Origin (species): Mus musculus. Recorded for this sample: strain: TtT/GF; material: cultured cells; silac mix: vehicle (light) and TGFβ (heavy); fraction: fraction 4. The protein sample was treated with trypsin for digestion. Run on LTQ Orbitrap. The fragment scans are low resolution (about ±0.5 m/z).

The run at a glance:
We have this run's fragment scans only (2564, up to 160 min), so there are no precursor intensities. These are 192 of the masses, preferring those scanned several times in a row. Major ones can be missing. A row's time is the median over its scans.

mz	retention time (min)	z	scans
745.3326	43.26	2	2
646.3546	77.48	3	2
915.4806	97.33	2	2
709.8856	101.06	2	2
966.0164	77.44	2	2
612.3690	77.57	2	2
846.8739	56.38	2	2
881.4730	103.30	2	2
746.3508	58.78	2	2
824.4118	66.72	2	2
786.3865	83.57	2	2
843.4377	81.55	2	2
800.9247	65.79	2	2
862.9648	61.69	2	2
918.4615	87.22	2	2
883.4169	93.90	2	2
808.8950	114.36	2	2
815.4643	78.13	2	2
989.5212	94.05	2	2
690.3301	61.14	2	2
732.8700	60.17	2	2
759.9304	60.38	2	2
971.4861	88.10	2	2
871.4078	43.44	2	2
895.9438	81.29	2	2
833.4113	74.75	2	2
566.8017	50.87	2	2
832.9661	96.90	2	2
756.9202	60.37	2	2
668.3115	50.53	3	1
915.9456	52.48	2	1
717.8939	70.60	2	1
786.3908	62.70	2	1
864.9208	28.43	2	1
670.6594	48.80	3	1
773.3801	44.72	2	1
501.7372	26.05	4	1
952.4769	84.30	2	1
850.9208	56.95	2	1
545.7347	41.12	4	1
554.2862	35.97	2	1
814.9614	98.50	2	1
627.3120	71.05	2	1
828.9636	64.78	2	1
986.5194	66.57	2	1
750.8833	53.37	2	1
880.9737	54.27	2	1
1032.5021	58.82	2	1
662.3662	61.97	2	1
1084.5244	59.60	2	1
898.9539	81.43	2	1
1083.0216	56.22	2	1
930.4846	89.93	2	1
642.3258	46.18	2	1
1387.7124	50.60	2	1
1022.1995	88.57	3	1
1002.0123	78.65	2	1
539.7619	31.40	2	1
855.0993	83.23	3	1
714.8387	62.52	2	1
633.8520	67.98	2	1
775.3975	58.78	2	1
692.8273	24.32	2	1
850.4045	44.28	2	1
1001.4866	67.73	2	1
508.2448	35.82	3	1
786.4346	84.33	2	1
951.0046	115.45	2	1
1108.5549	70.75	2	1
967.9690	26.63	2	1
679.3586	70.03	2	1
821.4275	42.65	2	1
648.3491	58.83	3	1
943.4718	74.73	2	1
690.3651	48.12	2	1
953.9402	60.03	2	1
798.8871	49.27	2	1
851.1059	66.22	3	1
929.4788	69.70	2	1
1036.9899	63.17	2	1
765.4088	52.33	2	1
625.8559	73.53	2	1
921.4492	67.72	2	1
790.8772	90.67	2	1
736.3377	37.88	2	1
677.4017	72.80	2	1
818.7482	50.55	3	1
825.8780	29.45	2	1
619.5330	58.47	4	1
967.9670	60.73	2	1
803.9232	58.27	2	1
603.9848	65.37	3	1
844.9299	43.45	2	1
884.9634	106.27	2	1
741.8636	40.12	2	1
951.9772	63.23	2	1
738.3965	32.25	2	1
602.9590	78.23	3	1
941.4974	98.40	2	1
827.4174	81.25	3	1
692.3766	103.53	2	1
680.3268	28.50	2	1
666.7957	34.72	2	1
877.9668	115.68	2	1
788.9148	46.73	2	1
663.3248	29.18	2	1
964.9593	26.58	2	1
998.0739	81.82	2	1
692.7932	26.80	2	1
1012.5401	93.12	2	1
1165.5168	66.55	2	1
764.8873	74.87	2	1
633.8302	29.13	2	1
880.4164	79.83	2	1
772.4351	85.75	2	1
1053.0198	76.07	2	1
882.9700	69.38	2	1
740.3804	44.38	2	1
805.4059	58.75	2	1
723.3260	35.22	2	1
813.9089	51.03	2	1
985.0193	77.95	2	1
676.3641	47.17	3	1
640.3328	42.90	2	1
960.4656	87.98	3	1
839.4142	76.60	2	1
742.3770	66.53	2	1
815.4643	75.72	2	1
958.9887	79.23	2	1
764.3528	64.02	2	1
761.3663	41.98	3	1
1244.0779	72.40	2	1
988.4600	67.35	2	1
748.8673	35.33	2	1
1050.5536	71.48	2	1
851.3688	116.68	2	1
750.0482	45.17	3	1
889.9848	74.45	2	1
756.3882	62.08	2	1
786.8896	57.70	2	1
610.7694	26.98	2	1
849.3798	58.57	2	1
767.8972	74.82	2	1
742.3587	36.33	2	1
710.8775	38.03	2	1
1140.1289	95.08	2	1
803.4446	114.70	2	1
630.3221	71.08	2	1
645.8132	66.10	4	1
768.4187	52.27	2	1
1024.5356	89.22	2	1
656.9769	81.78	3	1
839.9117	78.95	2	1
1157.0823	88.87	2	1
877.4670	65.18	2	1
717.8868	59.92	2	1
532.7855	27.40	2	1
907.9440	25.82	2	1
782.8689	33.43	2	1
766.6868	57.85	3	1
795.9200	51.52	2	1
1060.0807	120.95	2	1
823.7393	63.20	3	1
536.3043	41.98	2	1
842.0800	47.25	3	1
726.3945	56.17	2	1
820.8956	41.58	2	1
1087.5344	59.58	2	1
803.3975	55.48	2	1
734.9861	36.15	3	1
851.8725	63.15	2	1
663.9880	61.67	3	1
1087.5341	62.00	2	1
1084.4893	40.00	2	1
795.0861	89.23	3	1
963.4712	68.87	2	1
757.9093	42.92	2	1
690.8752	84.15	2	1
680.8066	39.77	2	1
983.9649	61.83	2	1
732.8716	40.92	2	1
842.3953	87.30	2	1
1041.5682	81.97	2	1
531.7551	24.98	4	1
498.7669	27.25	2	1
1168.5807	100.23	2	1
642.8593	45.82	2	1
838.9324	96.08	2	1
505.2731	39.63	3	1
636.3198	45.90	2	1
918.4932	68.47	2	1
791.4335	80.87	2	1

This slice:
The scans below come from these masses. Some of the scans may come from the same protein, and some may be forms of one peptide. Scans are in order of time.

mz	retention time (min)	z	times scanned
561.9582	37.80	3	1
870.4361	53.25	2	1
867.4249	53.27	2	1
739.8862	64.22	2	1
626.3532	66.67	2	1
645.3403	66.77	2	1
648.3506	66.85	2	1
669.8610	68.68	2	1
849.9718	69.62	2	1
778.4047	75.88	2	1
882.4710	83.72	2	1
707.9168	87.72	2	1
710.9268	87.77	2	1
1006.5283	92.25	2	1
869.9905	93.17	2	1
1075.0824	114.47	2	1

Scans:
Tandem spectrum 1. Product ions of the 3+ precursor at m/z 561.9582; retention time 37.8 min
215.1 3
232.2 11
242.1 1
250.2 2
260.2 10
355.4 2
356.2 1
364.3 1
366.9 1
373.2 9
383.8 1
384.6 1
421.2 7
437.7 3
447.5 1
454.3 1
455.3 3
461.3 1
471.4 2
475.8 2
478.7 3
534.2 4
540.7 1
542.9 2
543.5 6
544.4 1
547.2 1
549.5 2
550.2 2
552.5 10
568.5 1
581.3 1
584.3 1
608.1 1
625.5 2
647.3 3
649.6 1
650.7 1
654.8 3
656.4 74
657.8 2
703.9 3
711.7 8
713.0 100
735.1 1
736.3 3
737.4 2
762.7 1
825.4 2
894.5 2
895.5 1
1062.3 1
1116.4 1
Sequence: C[Carbamidomethyl]VLPEEDSGELAK[Label:13C(6)]PK[Label:13C(6)] (high)
Peak assignments:
m/z 713.0: y13++
m/z 656.4: y12++
m/z 232.2: a2 or y2-H2O
m/z 260.2: b2
m/z 373.2: b3
m/z 421.2: y8++
m/z 543.5: y10++
m/z 534.2: y10-H2O++
m/z 455.3: y4
m/z 703.9: y13-H2O++
m/z 478.7: y9++
m/z 647.3: y12-H2O++
m/z 825.4: b7-H2O

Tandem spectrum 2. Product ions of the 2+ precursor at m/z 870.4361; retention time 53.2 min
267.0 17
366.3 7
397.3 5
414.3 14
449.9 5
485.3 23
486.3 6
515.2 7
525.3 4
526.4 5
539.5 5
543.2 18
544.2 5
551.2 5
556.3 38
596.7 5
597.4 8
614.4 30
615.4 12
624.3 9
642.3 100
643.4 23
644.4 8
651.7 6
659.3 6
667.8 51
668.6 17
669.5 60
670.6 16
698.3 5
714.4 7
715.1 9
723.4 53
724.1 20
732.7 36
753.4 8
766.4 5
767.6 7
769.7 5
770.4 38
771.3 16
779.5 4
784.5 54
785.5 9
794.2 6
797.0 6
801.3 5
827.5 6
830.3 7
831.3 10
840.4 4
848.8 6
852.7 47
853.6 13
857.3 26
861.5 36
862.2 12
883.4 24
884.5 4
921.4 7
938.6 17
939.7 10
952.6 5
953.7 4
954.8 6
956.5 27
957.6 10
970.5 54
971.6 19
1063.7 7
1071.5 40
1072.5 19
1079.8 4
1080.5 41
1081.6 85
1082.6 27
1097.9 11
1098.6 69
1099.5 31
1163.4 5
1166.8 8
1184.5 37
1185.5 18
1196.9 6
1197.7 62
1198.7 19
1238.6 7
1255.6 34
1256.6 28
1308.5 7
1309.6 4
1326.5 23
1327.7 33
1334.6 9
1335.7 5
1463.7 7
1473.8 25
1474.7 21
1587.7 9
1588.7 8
Sequence: FEEHVQSVDIAAFNK[Label:13C(6)] (high)
Peak assignments:
m/z 642.3: b5
m/z 1098.6: y10
m/z 1197.7: y11
m/z 669.5: y6
m/z 784.5: y7
m/z 970.5: y9
m/z 667.8: y12++
m/z 1071.5: b9
m/z 770.4: b6
m/z 556.3: y5
m/z 1184.5: b10
m/z 861.5: precursor-H2O++
m/z 732.7: y13++
m/z 1255.6: b11
m/z 1099.5: y10 M+1
m/z 1256.6: b11 M+1
m/z 956.5: b8
m/z 857.3: b7
m/z 1473.8: b13
m/z 883.4: y8
m/z 485.3: y4
m/z 1326.5: b12
m/z 643.4: b5 M+1
m/z 1474.7: b13 M+1
m/z 1072.5: b9 M+1
m/z 971.6: y9 M+1
m/z 1198.7: y11 M+1
m/z 1185.5: b10 M+1
m/z 543.2: b4
m/z 267.0: y2
m/z 670.6: y6 M+1
m/z 771.3: b6 M+1
m/z 414.3: y3
m/z 957.6: b8 M+1
m/z 1334.6: y12
m/z 1587.7: b14
m/z 624.3: b5-H2O
m/z 785.5: y7 M+1
m/z 753.4: b6-NH3
m/z 1588.7: b14 M+1
m/z 1308.5: b12-H2O
m/z 1463.7: y13
m/z 515.2: a4
m/z 1238.6: b11-NH3
m/z 486.3: y4 M+1
m/z 797.0: y14++
m/z 1335.7: y12 M+1
m/z 766.4: y7-H2O
m/z 544.2: b4 M+1
m/z 952.6: y9-H2O
m/z 840.4: b7-NH3
m/z 884.5: y8 M+1
m/z 525.3: b4-H2O

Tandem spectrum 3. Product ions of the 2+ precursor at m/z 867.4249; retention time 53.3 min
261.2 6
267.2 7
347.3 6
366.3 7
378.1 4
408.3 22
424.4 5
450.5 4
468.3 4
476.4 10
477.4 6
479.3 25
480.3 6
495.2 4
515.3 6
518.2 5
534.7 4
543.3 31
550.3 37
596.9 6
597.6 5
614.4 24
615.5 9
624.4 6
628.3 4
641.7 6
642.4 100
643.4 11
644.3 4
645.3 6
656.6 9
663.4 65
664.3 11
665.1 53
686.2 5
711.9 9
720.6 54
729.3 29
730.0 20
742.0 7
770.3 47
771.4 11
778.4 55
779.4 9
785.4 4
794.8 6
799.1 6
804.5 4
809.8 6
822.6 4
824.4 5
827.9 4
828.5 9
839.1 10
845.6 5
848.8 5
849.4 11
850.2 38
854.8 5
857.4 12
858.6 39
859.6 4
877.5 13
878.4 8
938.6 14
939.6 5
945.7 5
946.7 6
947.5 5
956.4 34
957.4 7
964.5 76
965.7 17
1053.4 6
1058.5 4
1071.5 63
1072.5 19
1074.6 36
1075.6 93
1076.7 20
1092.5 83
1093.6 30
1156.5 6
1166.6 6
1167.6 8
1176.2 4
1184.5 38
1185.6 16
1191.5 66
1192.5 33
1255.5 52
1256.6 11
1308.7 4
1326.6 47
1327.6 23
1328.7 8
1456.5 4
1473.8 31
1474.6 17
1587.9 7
Compared with scan 2, the neutral mass is about 6.02 Da lighter. The peaks in common include that scan's b6, b7, b8, b9, b10, b11, b12 and b13. Shifted by that mass: scan 2's y2 to 261.2, y3 to 408.3, y4 to 479.3, y5 to 550.3, y6 to 663.4.
Sequence: FEEHVQSVDIAAFNK (high)
Peak assignments:
m/z 642.4: b5
m/z 1092.5: y10
m/z 964.5: y9
m/z 1191.5: y11
m/z 663.4: y6
m/z 1071.5: b9
m/z 778.4: y7
m/z 665.1: y12++
m/z 1255.5: b11
m/z 1326.6: b12
m/z 770.3: b6
m/z 858.6: precursor-H2O++
m/z 1184.5: b10
m/z 550.3: y5
m/z 956.4: b8
m/z 1192.5: y11 M+1
m/z 543.3: b4
m/z 1473.8: b13
m/z 1093.6: y10 M+1
m/z 729.3: y13++
m/z 479.3: y4
m/z 614.4: a5
m/z 1327.6: b12 M+1
m/z 408.3: y3
m/z 1072.5: b9 M+1
m/z 1474.6: b13 M+1
m/z 965.7: y9 M+1
m/z 1185.6: b10 M+1
m/z 938.6: b8-H2O
m/z 877.5: y8
m/z 857.4: b7
m/z 1256.6: b11 M+1
m/z 643.4: b5 M+1
m/z 771.4: b6 M+1
m/z 664.3: y6 M+1
m/z 779.4: y7 M+1
m/z 878.4: y8 M+1
m/z 1328.7: y12
m/z 1167.6: b10-NH3
m/z 957.4: b8 M+1
m/z 1053.4: b9-H2O
m/z 1166.6: b10-H2O
m/z 1156.5: a10
m/z 515.3: a4
m/z 480.3: y4 M+1
m/z 261.2: y2
m/z 645.3: y6-H2O
m/z 939.6: b8-H2O M+1
m/z 1308.7: b12-H2O
m/z 378.1: a3

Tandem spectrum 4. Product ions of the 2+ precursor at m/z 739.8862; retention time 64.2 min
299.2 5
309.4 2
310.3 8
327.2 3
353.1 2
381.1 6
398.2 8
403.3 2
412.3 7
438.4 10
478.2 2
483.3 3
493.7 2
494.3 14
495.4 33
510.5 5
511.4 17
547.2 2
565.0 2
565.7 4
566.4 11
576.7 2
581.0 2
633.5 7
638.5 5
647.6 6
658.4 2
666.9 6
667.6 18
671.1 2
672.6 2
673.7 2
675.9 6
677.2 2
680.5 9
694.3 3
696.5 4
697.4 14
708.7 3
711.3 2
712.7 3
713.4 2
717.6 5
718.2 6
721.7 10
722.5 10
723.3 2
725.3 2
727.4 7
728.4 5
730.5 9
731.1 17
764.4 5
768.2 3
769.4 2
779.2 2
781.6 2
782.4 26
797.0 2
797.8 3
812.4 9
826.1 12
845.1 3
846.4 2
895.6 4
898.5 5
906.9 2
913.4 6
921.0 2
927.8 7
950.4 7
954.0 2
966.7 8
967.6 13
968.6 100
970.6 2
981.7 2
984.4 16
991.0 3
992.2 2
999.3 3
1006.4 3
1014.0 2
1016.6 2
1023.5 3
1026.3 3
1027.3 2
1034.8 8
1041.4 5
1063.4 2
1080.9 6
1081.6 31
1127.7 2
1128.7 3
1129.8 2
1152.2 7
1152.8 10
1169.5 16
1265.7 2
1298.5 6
Sequence: VNLAIWDTAGQER[Label:13C(6)] (high)
Peak assignments:
m/z 968.6: y8
m/z 495.4: y4
m/z 1081.6: y9
m/z 782.4: y7
m/z 667.6: y6
m/z 731.1: precursor-H2O++
m/z 511.4: b5
m/z 984.4: b9
m/z 1169.5: b11
m/z 494.3: b5-NH3
m/z 697.4: b6
m/z 967.6: b9-NH3
m/z 566.4: y5
m/z 438.4: y3
m/z 1152.8: y10
m/z 812.4: b7
m/z 680.5: b6-NH3
m/z 966.7: b9-H2O
m/z 398.2: b4
m/z 310.3: y2 or b3-NH3
m/z 913.4: b8
m/z 764.4: y7-H2O
m/z 299.2: a3
m/z 895.6: b8-H2O
m/z 327.2: b3
m/z 1023.5: b10-H2O
m/z 483.3: a5
m/z 309.4: b3-H2O

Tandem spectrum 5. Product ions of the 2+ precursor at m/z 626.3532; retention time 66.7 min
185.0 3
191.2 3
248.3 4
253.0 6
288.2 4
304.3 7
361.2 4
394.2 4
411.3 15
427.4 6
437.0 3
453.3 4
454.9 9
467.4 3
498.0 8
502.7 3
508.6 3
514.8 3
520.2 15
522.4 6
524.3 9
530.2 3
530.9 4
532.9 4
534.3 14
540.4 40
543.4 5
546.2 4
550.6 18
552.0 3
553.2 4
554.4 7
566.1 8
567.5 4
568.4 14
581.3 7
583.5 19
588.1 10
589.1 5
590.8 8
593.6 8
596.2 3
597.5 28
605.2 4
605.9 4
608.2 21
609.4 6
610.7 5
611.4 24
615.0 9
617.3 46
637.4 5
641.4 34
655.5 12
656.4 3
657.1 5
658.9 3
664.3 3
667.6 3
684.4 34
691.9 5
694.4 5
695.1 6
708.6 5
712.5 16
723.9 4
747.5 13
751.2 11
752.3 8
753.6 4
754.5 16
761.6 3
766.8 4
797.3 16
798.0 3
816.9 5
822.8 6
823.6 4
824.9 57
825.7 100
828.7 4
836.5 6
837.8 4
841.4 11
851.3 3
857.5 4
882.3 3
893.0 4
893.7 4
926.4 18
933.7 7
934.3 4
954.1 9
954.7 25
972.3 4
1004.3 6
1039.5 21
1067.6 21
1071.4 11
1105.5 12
Sequence: LVLELSGEMVR[Label:13C(6)] (high)
Peak assignments:
m/z 617.3: precursor-H2O++
m/z 540.4: y4
m/z 684.4: y6
m/z 597.5: y5
m/z 954.7: b9-H2O
m/z 1039.5: y9
m/z 926.4: y8
m/z 712.5: b7
m/z 797.3: y7
m/z 411.3: y3
m/z 568.4: b5
m/z 655.5: b6
m/z 1071.4: b10
m/z 841.4: b8
m/z 427.4: a4
m/z 522.4: y4-H2O
m/z 637.4: b6-H2O
m/z 394.2: y3-NH3
m/z 656.4: b6 M+1

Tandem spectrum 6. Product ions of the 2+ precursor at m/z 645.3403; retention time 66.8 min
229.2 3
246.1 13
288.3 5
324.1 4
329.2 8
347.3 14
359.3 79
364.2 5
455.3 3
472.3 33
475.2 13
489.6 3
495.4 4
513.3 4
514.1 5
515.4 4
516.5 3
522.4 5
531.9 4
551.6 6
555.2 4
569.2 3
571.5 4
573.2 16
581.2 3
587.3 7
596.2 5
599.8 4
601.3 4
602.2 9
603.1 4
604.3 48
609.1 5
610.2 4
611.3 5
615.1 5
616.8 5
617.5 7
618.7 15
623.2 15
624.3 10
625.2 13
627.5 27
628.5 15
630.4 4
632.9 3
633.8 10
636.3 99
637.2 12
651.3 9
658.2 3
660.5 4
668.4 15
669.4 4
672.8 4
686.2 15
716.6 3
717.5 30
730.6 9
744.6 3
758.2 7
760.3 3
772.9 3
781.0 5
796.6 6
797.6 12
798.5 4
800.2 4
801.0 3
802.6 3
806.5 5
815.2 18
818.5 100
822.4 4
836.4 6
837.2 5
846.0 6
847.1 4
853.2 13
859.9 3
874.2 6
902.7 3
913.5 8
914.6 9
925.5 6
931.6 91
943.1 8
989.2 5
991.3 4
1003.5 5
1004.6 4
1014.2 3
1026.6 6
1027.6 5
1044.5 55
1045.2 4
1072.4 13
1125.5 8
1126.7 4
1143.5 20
Sequence: NMLLTLEQEAK (high)
Peak assignments:
m/z 818.5: y7
m/z 636.3: precursor-H2O++
m/z 931.6: y8
m/z 359.3: b3
m/z 1044.5: y9
m/z 604.3: y5
m/z 472.3: b4
m/z 717.5: y6
m/z 1143.5: b10
m/z 573.2: b5
m/z 686.2: b6
m/z 668.4: b6-H2O
m/z 347.3: y3
m/z 246.1: b2
m/z 475.2: y4
m/z 1072.4: b9
m/z 914.6: y8-NH3
m/z 913.5: y8-H2O
m/z 1125.5: b10-H2O
m/z 329.2: y3-H2O
m/z 587.3: y5-NH3
m/z 925.5: b8-H2O
m/z 1026.6: y9-H2O
m/z 1126.7: b10-H2O M+1
m/z 229.2: b2-NH3
m/z 455.3: b4-NH3

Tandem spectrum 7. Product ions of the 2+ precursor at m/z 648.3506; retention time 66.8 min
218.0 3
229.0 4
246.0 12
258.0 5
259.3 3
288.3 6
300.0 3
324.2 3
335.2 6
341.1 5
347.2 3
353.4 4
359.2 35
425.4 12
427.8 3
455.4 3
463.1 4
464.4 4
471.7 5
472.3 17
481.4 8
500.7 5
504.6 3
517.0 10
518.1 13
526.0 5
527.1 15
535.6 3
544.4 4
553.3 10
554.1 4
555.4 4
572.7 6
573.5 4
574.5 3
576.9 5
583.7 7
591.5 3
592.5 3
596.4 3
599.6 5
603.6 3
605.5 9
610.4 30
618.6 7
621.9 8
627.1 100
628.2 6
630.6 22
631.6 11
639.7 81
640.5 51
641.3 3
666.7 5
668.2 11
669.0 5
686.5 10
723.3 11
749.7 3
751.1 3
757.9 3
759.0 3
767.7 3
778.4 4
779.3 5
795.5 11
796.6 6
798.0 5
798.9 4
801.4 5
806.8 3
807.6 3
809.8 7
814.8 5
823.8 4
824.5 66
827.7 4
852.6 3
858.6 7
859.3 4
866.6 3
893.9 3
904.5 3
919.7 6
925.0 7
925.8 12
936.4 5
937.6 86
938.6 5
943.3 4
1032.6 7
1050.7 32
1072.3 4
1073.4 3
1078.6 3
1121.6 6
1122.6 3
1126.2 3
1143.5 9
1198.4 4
Against scan 6, the neutral mass is about 6.02 Da heavier. Recurring here: scan 6's b2, b3, b4, b6 and b10. Moved by the same mass: scan 6's y4 to 481.4, y5 to 610.4, y6 to 723.3, y7 to 824.5, y8 to 937.6.
Sequence: NMLLTLEQEAK[Label:13C(6)] (high)
Peak assignments:
m/z 937.6: y8
m/z 639.7: precursor-H2O++
m/z 824.5: y7
m/z 359.2: b3
m/z 1050.7: y9
m/z 610.4: y5
m/z 472.3: b4
m/z 246.0: b2
m/z 723.3: y6
m/z 686.5: b6
m/z 517.0: y9-H2O++
m/z 1143.5: b10
m/z 481.4: y4
m/z 341.1: b3-H2O
m/z 938.6: y8 M+1
m/z 555.4: b5-H2O
m/z 455.4: b4-NH3

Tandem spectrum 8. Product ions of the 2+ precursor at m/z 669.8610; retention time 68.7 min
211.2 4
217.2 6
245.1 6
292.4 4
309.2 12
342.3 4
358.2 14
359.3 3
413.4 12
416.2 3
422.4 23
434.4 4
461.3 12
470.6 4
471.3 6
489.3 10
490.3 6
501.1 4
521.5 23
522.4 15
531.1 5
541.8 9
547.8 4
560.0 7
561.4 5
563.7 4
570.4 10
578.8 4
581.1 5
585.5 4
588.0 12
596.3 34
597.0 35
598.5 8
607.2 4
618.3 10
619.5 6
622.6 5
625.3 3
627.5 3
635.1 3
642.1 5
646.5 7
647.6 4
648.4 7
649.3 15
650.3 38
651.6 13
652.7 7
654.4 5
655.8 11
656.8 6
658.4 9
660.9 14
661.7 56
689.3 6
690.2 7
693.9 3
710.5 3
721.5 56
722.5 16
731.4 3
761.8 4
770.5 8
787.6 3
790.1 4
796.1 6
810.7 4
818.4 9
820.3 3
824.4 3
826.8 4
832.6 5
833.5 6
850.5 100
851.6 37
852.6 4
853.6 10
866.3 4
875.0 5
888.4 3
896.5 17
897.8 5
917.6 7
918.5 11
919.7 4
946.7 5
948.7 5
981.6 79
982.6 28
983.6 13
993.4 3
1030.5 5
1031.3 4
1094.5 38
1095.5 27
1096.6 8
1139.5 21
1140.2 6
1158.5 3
Sequence: FPLMEAEVLQR[Label:13C(6)] (high)
Peak assignments:
m/z 850.5: y7
m/z 981.6: y8
m/z 721.5: y6
m/z 650.3: y5
m/z 1094.5: y9
m/z 851.6: y7 M+1
m/z 596.3: y10++
m/z 982.6: y8 M+1
m/z 1095.5: y9 M+1
m/z 422.4: y3
m/z 521.5: y4
m/z 722.5: y6 M+1
m/z 660.9: precursor-H2O++
m/z 358.2: b3
m/z 461.3: a4
m/z 309.2: y2
m/z 618.3: b5
m/z 489.3: b4
m/z 818.4: b7
m/z 917.6: b8
m/z 833.5: y7-NH3
m/z 471.3: b4-H2O
m/z 217.2: a2
m/z 832.6: y7-H2O
m/z 1030.5: b9
m/z 359.3: b3 M+1

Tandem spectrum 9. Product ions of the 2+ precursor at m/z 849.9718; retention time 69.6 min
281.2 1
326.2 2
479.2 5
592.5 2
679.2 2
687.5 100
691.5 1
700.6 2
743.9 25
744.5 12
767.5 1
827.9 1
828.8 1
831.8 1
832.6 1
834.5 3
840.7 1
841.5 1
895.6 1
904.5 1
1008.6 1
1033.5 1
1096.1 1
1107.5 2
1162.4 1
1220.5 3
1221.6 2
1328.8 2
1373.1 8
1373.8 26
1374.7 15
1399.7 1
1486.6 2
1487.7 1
Sequence: IVIPNEENVVIYYK[Label:13C(6)] (high)
Peak assignments:
m/z 687.5: y11++
m/z 1373.8: y11
m/z 743.9: y12++
m/z 1374.7: y11 M+1
m/z 479.2: y3
m/z 1220.5: b11
m/z 592.5: y4
m/z 1221.6: b11 M+1
m/z 1486.6: y12
m/z 1487.7: y12 M+1

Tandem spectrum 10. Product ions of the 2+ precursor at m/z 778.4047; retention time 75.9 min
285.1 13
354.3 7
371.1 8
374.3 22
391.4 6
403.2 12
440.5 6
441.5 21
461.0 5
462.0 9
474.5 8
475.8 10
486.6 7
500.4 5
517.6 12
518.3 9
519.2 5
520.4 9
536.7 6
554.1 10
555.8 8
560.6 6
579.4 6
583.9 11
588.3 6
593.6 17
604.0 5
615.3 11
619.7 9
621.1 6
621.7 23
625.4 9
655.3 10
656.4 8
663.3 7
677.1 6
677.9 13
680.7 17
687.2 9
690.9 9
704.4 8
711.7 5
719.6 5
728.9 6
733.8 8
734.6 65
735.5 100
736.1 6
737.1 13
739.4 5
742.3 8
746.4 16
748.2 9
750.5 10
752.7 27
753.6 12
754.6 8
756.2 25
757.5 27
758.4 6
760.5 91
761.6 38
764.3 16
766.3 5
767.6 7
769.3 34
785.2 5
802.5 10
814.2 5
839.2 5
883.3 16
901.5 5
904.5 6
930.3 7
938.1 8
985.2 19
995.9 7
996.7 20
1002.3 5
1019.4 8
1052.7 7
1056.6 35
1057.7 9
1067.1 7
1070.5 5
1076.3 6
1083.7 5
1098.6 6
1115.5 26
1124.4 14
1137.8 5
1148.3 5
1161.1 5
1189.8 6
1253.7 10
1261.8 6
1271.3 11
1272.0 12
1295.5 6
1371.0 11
Sequence: NAVFQLEEALSSNK[Label:13C(6)] (high)
Peak assignments:
m/z 769.3: precursor-H2O++
m/z 1115.5: b10
m/z 883.3: y8
m/z 1124.4: y10
m/z 285.1: b3
m/z 554.1: y5
m/z 802.5: b7
m/z 655.3: b6-H2O
m/z 625.4: y6
m/z 354.3: y3
m/z 1002.3: b9
m/z 785.2: b7-NH3

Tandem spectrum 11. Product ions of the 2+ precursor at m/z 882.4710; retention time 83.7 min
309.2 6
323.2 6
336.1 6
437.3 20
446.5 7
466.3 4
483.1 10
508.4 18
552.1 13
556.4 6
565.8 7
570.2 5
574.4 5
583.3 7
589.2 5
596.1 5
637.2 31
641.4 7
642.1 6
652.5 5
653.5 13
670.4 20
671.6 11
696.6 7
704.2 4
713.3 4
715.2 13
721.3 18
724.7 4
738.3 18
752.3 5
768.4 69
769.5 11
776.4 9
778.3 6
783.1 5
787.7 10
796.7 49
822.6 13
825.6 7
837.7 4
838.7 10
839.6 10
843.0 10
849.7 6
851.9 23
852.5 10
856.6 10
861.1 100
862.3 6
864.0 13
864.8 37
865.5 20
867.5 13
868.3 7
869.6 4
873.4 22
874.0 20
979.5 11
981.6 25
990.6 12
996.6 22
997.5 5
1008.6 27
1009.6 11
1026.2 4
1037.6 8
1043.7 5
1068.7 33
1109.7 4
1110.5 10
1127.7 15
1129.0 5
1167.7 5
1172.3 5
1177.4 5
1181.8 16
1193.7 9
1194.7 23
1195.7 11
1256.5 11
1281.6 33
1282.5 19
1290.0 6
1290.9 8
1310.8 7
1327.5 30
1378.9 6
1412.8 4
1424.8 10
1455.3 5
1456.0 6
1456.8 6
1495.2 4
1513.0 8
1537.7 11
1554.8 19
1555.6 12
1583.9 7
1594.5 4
Sequence: LIINELSNVMEANAAR[Label:13C(6)] (high)
Peak assignments:
m/z 768.4: y7
m/z 1068.7: y10
m/z 637.2: y6
m/z 981.6: y9
m/z 996.6: b9
m/z 873.4: precursor-H2O++
m/z 437.3: y4 or b4-NH3
m/z 508.4: y5
m/z 1181.8: y11
m/z 1127.7: b10
m/z 867.5: y8
m/z 1537.7: y14
m/z 979.5: b9-NH3
m/z 769.5: y7 M+1
m/z 1424.8: y13
m/z 1110.5: b10-NH3
m/z 1513.0: b14
m/z 696.6: b6
m/z 583.3: b5
m/z 1583.9: b15
m/z 323.2: y3
m/z 997.5: b9 M+1
m/z 869.6: a8
m/z 1109.7: b10-H2O

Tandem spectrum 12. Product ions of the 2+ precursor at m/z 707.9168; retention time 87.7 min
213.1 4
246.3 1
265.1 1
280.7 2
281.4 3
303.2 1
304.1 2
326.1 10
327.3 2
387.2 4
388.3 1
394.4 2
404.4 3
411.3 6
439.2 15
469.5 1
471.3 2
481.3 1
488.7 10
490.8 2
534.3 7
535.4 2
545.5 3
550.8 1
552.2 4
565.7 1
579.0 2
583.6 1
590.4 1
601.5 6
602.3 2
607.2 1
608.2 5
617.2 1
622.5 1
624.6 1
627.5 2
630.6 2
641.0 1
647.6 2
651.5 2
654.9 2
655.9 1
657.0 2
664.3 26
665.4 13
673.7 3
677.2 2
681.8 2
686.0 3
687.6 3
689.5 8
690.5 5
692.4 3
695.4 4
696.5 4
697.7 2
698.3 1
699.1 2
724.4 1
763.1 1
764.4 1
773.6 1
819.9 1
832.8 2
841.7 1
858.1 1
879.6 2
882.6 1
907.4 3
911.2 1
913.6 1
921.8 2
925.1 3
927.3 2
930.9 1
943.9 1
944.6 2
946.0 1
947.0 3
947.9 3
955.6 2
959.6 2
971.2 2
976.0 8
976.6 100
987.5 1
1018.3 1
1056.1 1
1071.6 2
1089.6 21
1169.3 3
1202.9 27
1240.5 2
Sequence: IVILPDYLEIAR (high)
Peak assignments:
m/z 976.6: y8
m/z 1202.9: y10
m/z 1089.6: y9
m/z 439.2: b4
m/z 326.1: b3
m/z 488.7: y8++
m/z 411.3: a4
m/z 601.5: y5
m/z 213.1: b2
m/z 545.5: y9++
m/z 471.3: y4-NH3
m/z 1071.6: y9-H2O
m/z 879.6: y7

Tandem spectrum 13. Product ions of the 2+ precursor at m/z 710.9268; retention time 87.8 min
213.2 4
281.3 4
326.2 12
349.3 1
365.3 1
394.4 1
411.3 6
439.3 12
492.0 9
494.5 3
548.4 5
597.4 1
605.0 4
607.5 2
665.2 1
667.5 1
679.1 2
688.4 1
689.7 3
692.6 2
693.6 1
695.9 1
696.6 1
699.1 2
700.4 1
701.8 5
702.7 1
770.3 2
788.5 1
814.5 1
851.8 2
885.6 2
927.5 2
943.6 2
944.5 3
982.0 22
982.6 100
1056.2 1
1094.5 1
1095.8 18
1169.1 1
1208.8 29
Against scan 12, this peptide measures about 6.02 Da heavier. Shared peaks include scan 12's b2, b3 and b4. Moved by the same mass, divided by the ion's charge: that scan's y7 to 885.6, y8 to 982.6, y8++ to 492.0, y9 to 1095.8, y9++ to 548.4.
Sequence: IVILPDYLEIAR[Label:13C(6)] (high)
Peak assignments:
m/z 982.6: y8
m/z 1208.8: y10
m/z 1095.8: y9
m/z 439.3: b4
m/z 326.2: b3
m/z 492.0: y8++
m/z 411.3: a4
m/z 548.4: y9++
m/z 213.2: b2
m/z 605.0: y10++
m/z 494.5: y4
m/z 885.6: y7
m/z 365.3: y3

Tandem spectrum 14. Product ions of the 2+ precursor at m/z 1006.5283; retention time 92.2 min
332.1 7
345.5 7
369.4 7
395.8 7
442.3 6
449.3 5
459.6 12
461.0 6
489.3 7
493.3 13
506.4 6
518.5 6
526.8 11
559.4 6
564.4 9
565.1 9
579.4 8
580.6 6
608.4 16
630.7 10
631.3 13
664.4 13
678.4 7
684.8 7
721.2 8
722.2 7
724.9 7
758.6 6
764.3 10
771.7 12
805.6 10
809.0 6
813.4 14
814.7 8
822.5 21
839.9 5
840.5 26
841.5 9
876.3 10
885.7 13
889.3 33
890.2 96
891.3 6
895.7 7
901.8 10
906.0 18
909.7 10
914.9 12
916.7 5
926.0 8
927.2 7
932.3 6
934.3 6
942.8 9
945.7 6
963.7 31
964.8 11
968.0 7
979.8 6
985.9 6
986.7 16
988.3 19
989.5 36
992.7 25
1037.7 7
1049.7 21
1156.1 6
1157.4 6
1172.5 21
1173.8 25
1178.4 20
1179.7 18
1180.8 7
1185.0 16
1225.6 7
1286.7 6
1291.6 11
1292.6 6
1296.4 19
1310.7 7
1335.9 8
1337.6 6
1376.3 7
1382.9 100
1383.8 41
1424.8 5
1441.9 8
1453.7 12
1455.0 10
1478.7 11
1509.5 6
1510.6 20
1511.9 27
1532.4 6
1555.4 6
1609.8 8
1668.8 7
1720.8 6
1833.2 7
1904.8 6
Sequence: AYPAVGAPIPFDEILYNR[Label:13C(6)] (high)
Peak assignments:
m/z 1382.9: y11
m/z 1383.8: y11 M+1
m/z 889.3: y16++
m/z 840.5: b9
m/z 1172.5: y9
m/z 822.5: b9-H2O
m/z 1510.6: y13
m/z 813.4: y6
m/z 1453.7: y12
m/z 805.6: y14++
m/z 841.5: b9 M+1
m/z 1609.8: y14
m/z 1310.7: b13-H2O
m/z 332.1: b3
m/z 559.4: b6

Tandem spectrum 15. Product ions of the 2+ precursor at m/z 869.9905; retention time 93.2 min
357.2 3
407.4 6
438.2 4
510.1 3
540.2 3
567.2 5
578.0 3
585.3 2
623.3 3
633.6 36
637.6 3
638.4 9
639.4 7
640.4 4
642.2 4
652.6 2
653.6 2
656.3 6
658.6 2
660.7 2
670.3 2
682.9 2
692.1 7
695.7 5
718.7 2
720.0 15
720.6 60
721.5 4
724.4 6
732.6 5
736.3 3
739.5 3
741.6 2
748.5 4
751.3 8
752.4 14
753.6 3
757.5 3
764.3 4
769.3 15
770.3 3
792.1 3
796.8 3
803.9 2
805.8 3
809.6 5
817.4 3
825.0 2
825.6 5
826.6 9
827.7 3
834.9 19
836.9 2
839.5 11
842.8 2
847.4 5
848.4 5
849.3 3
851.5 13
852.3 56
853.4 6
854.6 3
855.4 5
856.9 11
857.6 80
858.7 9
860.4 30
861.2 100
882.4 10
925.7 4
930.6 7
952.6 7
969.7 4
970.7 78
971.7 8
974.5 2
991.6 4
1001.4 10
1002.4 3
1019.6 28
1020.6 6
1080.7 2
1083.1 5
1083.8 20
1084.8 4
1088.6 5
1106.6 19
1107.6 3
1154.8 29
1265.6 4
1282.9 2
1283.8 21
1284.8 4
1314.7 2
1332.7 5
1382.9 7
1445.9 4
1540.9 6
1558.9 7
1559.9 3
Sequence: ENIVEAIIHSPELIR[Label:13C(6)] (high)
Peak assignments:
m/z 861.2: precursor-H2O++
m/z 857.6: y7
m/z 970.7: y8
m/z 720.6: y6
m/z 633.6: y5
m/z 1154.8: y10
m/z 1019.6: b9
m/z 1283.8: y11
m/z 1083.8: y9
m/z 1106.6: b10
m/z 769.3: b7
m/z 752.4: b7-NH3
m/z 839.5: y7-H2O
m/z 882.4: b8
m/z 638.4: b6-H2O
m/z 858.7: y7 M+1
m/z 751.3: b7-H2O
m/z 971.7: y8 M+1
m/z 1558.9: b14
m/z 1382.9: y12
m/z 952.6: y8-H2O
m/z 407.4: y3
m/z 1020.6: b9 M+1
m/z 656.3: b6
m/z 1540.9: b14-H2O
m/z 1088.6: b10-H2O
m/z 1332.7: b12
m/z 1284.8: y11 M+1
m/z 721.5: y6 M+1
m/z 438.2: b4-H2O
m/z 1084.8: y9 M+1
m/z 1445.9: b13
m/z 770.3: b7 M+1
m/z 357.2: b3
m/z 753.6: b7-NH3 M+1
m/z 1559.9: b14 M+1
m/z 1107.6: b10 M+1
m/z 585.3: b5
m/z 1314.7: b12-H2O

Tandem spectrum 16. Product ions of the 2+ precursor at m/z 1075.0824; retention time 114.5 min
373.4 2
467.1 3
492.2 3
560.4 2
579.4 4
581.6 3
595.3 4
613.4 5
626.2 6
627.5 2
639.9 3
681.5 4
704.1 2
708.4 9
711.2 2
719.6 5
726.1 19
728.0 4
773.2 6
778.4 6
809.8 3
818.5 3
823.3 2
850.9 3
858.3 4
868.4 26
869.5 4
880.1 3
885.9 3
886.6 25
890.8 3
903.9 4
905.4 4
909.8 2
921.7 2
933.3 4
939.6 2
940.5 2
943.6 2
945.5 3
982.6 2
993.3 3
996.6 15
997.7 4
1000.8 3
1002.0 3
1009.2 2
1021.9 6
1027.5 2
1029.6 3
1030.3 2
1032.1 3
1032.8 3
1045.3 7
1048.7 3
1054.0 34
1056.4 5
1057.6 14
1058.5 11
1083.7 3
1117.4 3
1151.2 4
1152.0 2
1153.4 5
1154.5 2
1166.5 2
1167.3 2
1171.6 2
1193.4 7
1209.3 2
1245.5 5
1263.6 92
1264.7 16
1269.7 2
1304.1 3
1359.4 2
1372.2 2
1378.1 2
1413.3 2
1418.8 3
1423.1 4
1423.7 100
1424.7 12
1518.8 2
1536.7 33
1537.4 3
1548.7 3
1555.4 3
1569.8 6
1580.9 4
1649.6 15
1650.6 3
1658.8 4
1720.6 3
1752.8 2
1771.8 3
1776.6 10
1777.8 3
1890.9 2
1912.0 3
Sequence: VLESALLC[Carbamidomethyl]PVASMEYILLK (high)
Peak assignments:
m/z 1423.7: y12
m/z 1263.6: y11
m/z 1536.7: y13
m/z 868.4: b8-H2O
m/z 886.6: b8
m/z 726.1: b7
m/z 1264.7: y11 M+1
m/z 1649.6: y14
m/z 996.6: y8
m/z 1424.7: y12 M+1
m/z 1776.6: b16
m/z 708.4: b7-H2O
m/z 778.4: y6
m/z 1245.5: y11-H2O
m/z 613.4: b6
m/z 1153.4: b11
m/z 997.7: y8 M+1
m/z 858.3: a8
m/z 869.5: b8-H2O M+1
m/z 595.3: b6-H2O
m/z 1650.6: y14 M+1
m/z 1154.5: b11 M+1
m/z 1166.5: y10
m/z 373.4: y3
m/z 1518.8: y13-H2O

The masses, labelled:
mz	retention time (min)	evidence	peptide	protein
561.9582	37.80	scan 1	C[Carbamidomethyl]VLPEEDSGELAK[Label:13C(6)]PK[Label:13C(6)]	Strap
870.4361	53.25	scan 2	FEEHVQSVDIAAFNK[Label:13C(6)]	a variant or close relative of Eef1d
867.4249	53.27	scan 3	FEEHVQSVDIAAFNK	a variant or close relative of Eef1d
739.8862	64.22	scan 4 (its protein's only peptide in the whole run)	VNLAIWDTAGQER[Label:13C(6)]	Rab21 (rests on one peptide)
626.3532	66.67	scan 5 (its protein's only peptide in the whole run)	LVLELSGEMVR[Label:13C(6)]	Ndufs2 (rests on one peptide)
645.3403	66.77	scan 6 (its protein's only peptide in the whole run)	NMLLTLEQEAK	Mrpl47 (rests on one peptide)
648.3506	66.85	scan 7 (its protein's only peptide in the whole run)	NMLLTLEQEAK[Label:13C(6)]	Mrpl47 (rests on one peptide)
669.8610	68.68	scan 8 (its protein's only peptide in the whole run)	FPLMEAEVLQR[Label:13C(6)]	Klhl22 (rests on one peptide)
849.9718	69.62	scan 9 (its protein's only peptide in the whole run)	IVIPNEENVVIYYK[Label:13C(6)]	Mtrex (rests on one peptide)
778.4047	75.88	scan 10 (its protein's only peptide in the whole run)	NAVFQLEEALSSNK[Label:13C(6)]	Uba6 (rests on one peptide)
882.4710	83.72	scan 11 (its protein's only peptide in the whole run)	LIINELSNVMEANAAR[Label:13C(6)]	Ipo9 (rests on one peptide)
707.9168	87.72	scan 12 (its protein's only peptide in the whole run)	IVILPDYLEIAR	Usp5 (rests on one peptide)
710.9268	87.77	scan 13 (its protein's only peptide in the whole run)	IVILPDYLEIAR[Label:13C(6)]	Usp5 (rests on one peptide)
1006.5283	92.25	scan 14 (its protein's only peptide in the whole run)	AYPAVGAPIPFDEILYNR[Label:13C(6)]	Col10a1 (rests on one peptide)
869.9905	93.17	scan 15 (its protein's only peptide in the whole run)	ENIVEAIIHSPELIR[Label:13C(6)]	Ipo7 (rests on one peptide)
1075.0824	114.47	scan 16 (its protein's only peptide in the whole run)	VLESALLC[Carbamidomethyl]PVASMEYILLK	Heatr3 (rests on one peptide)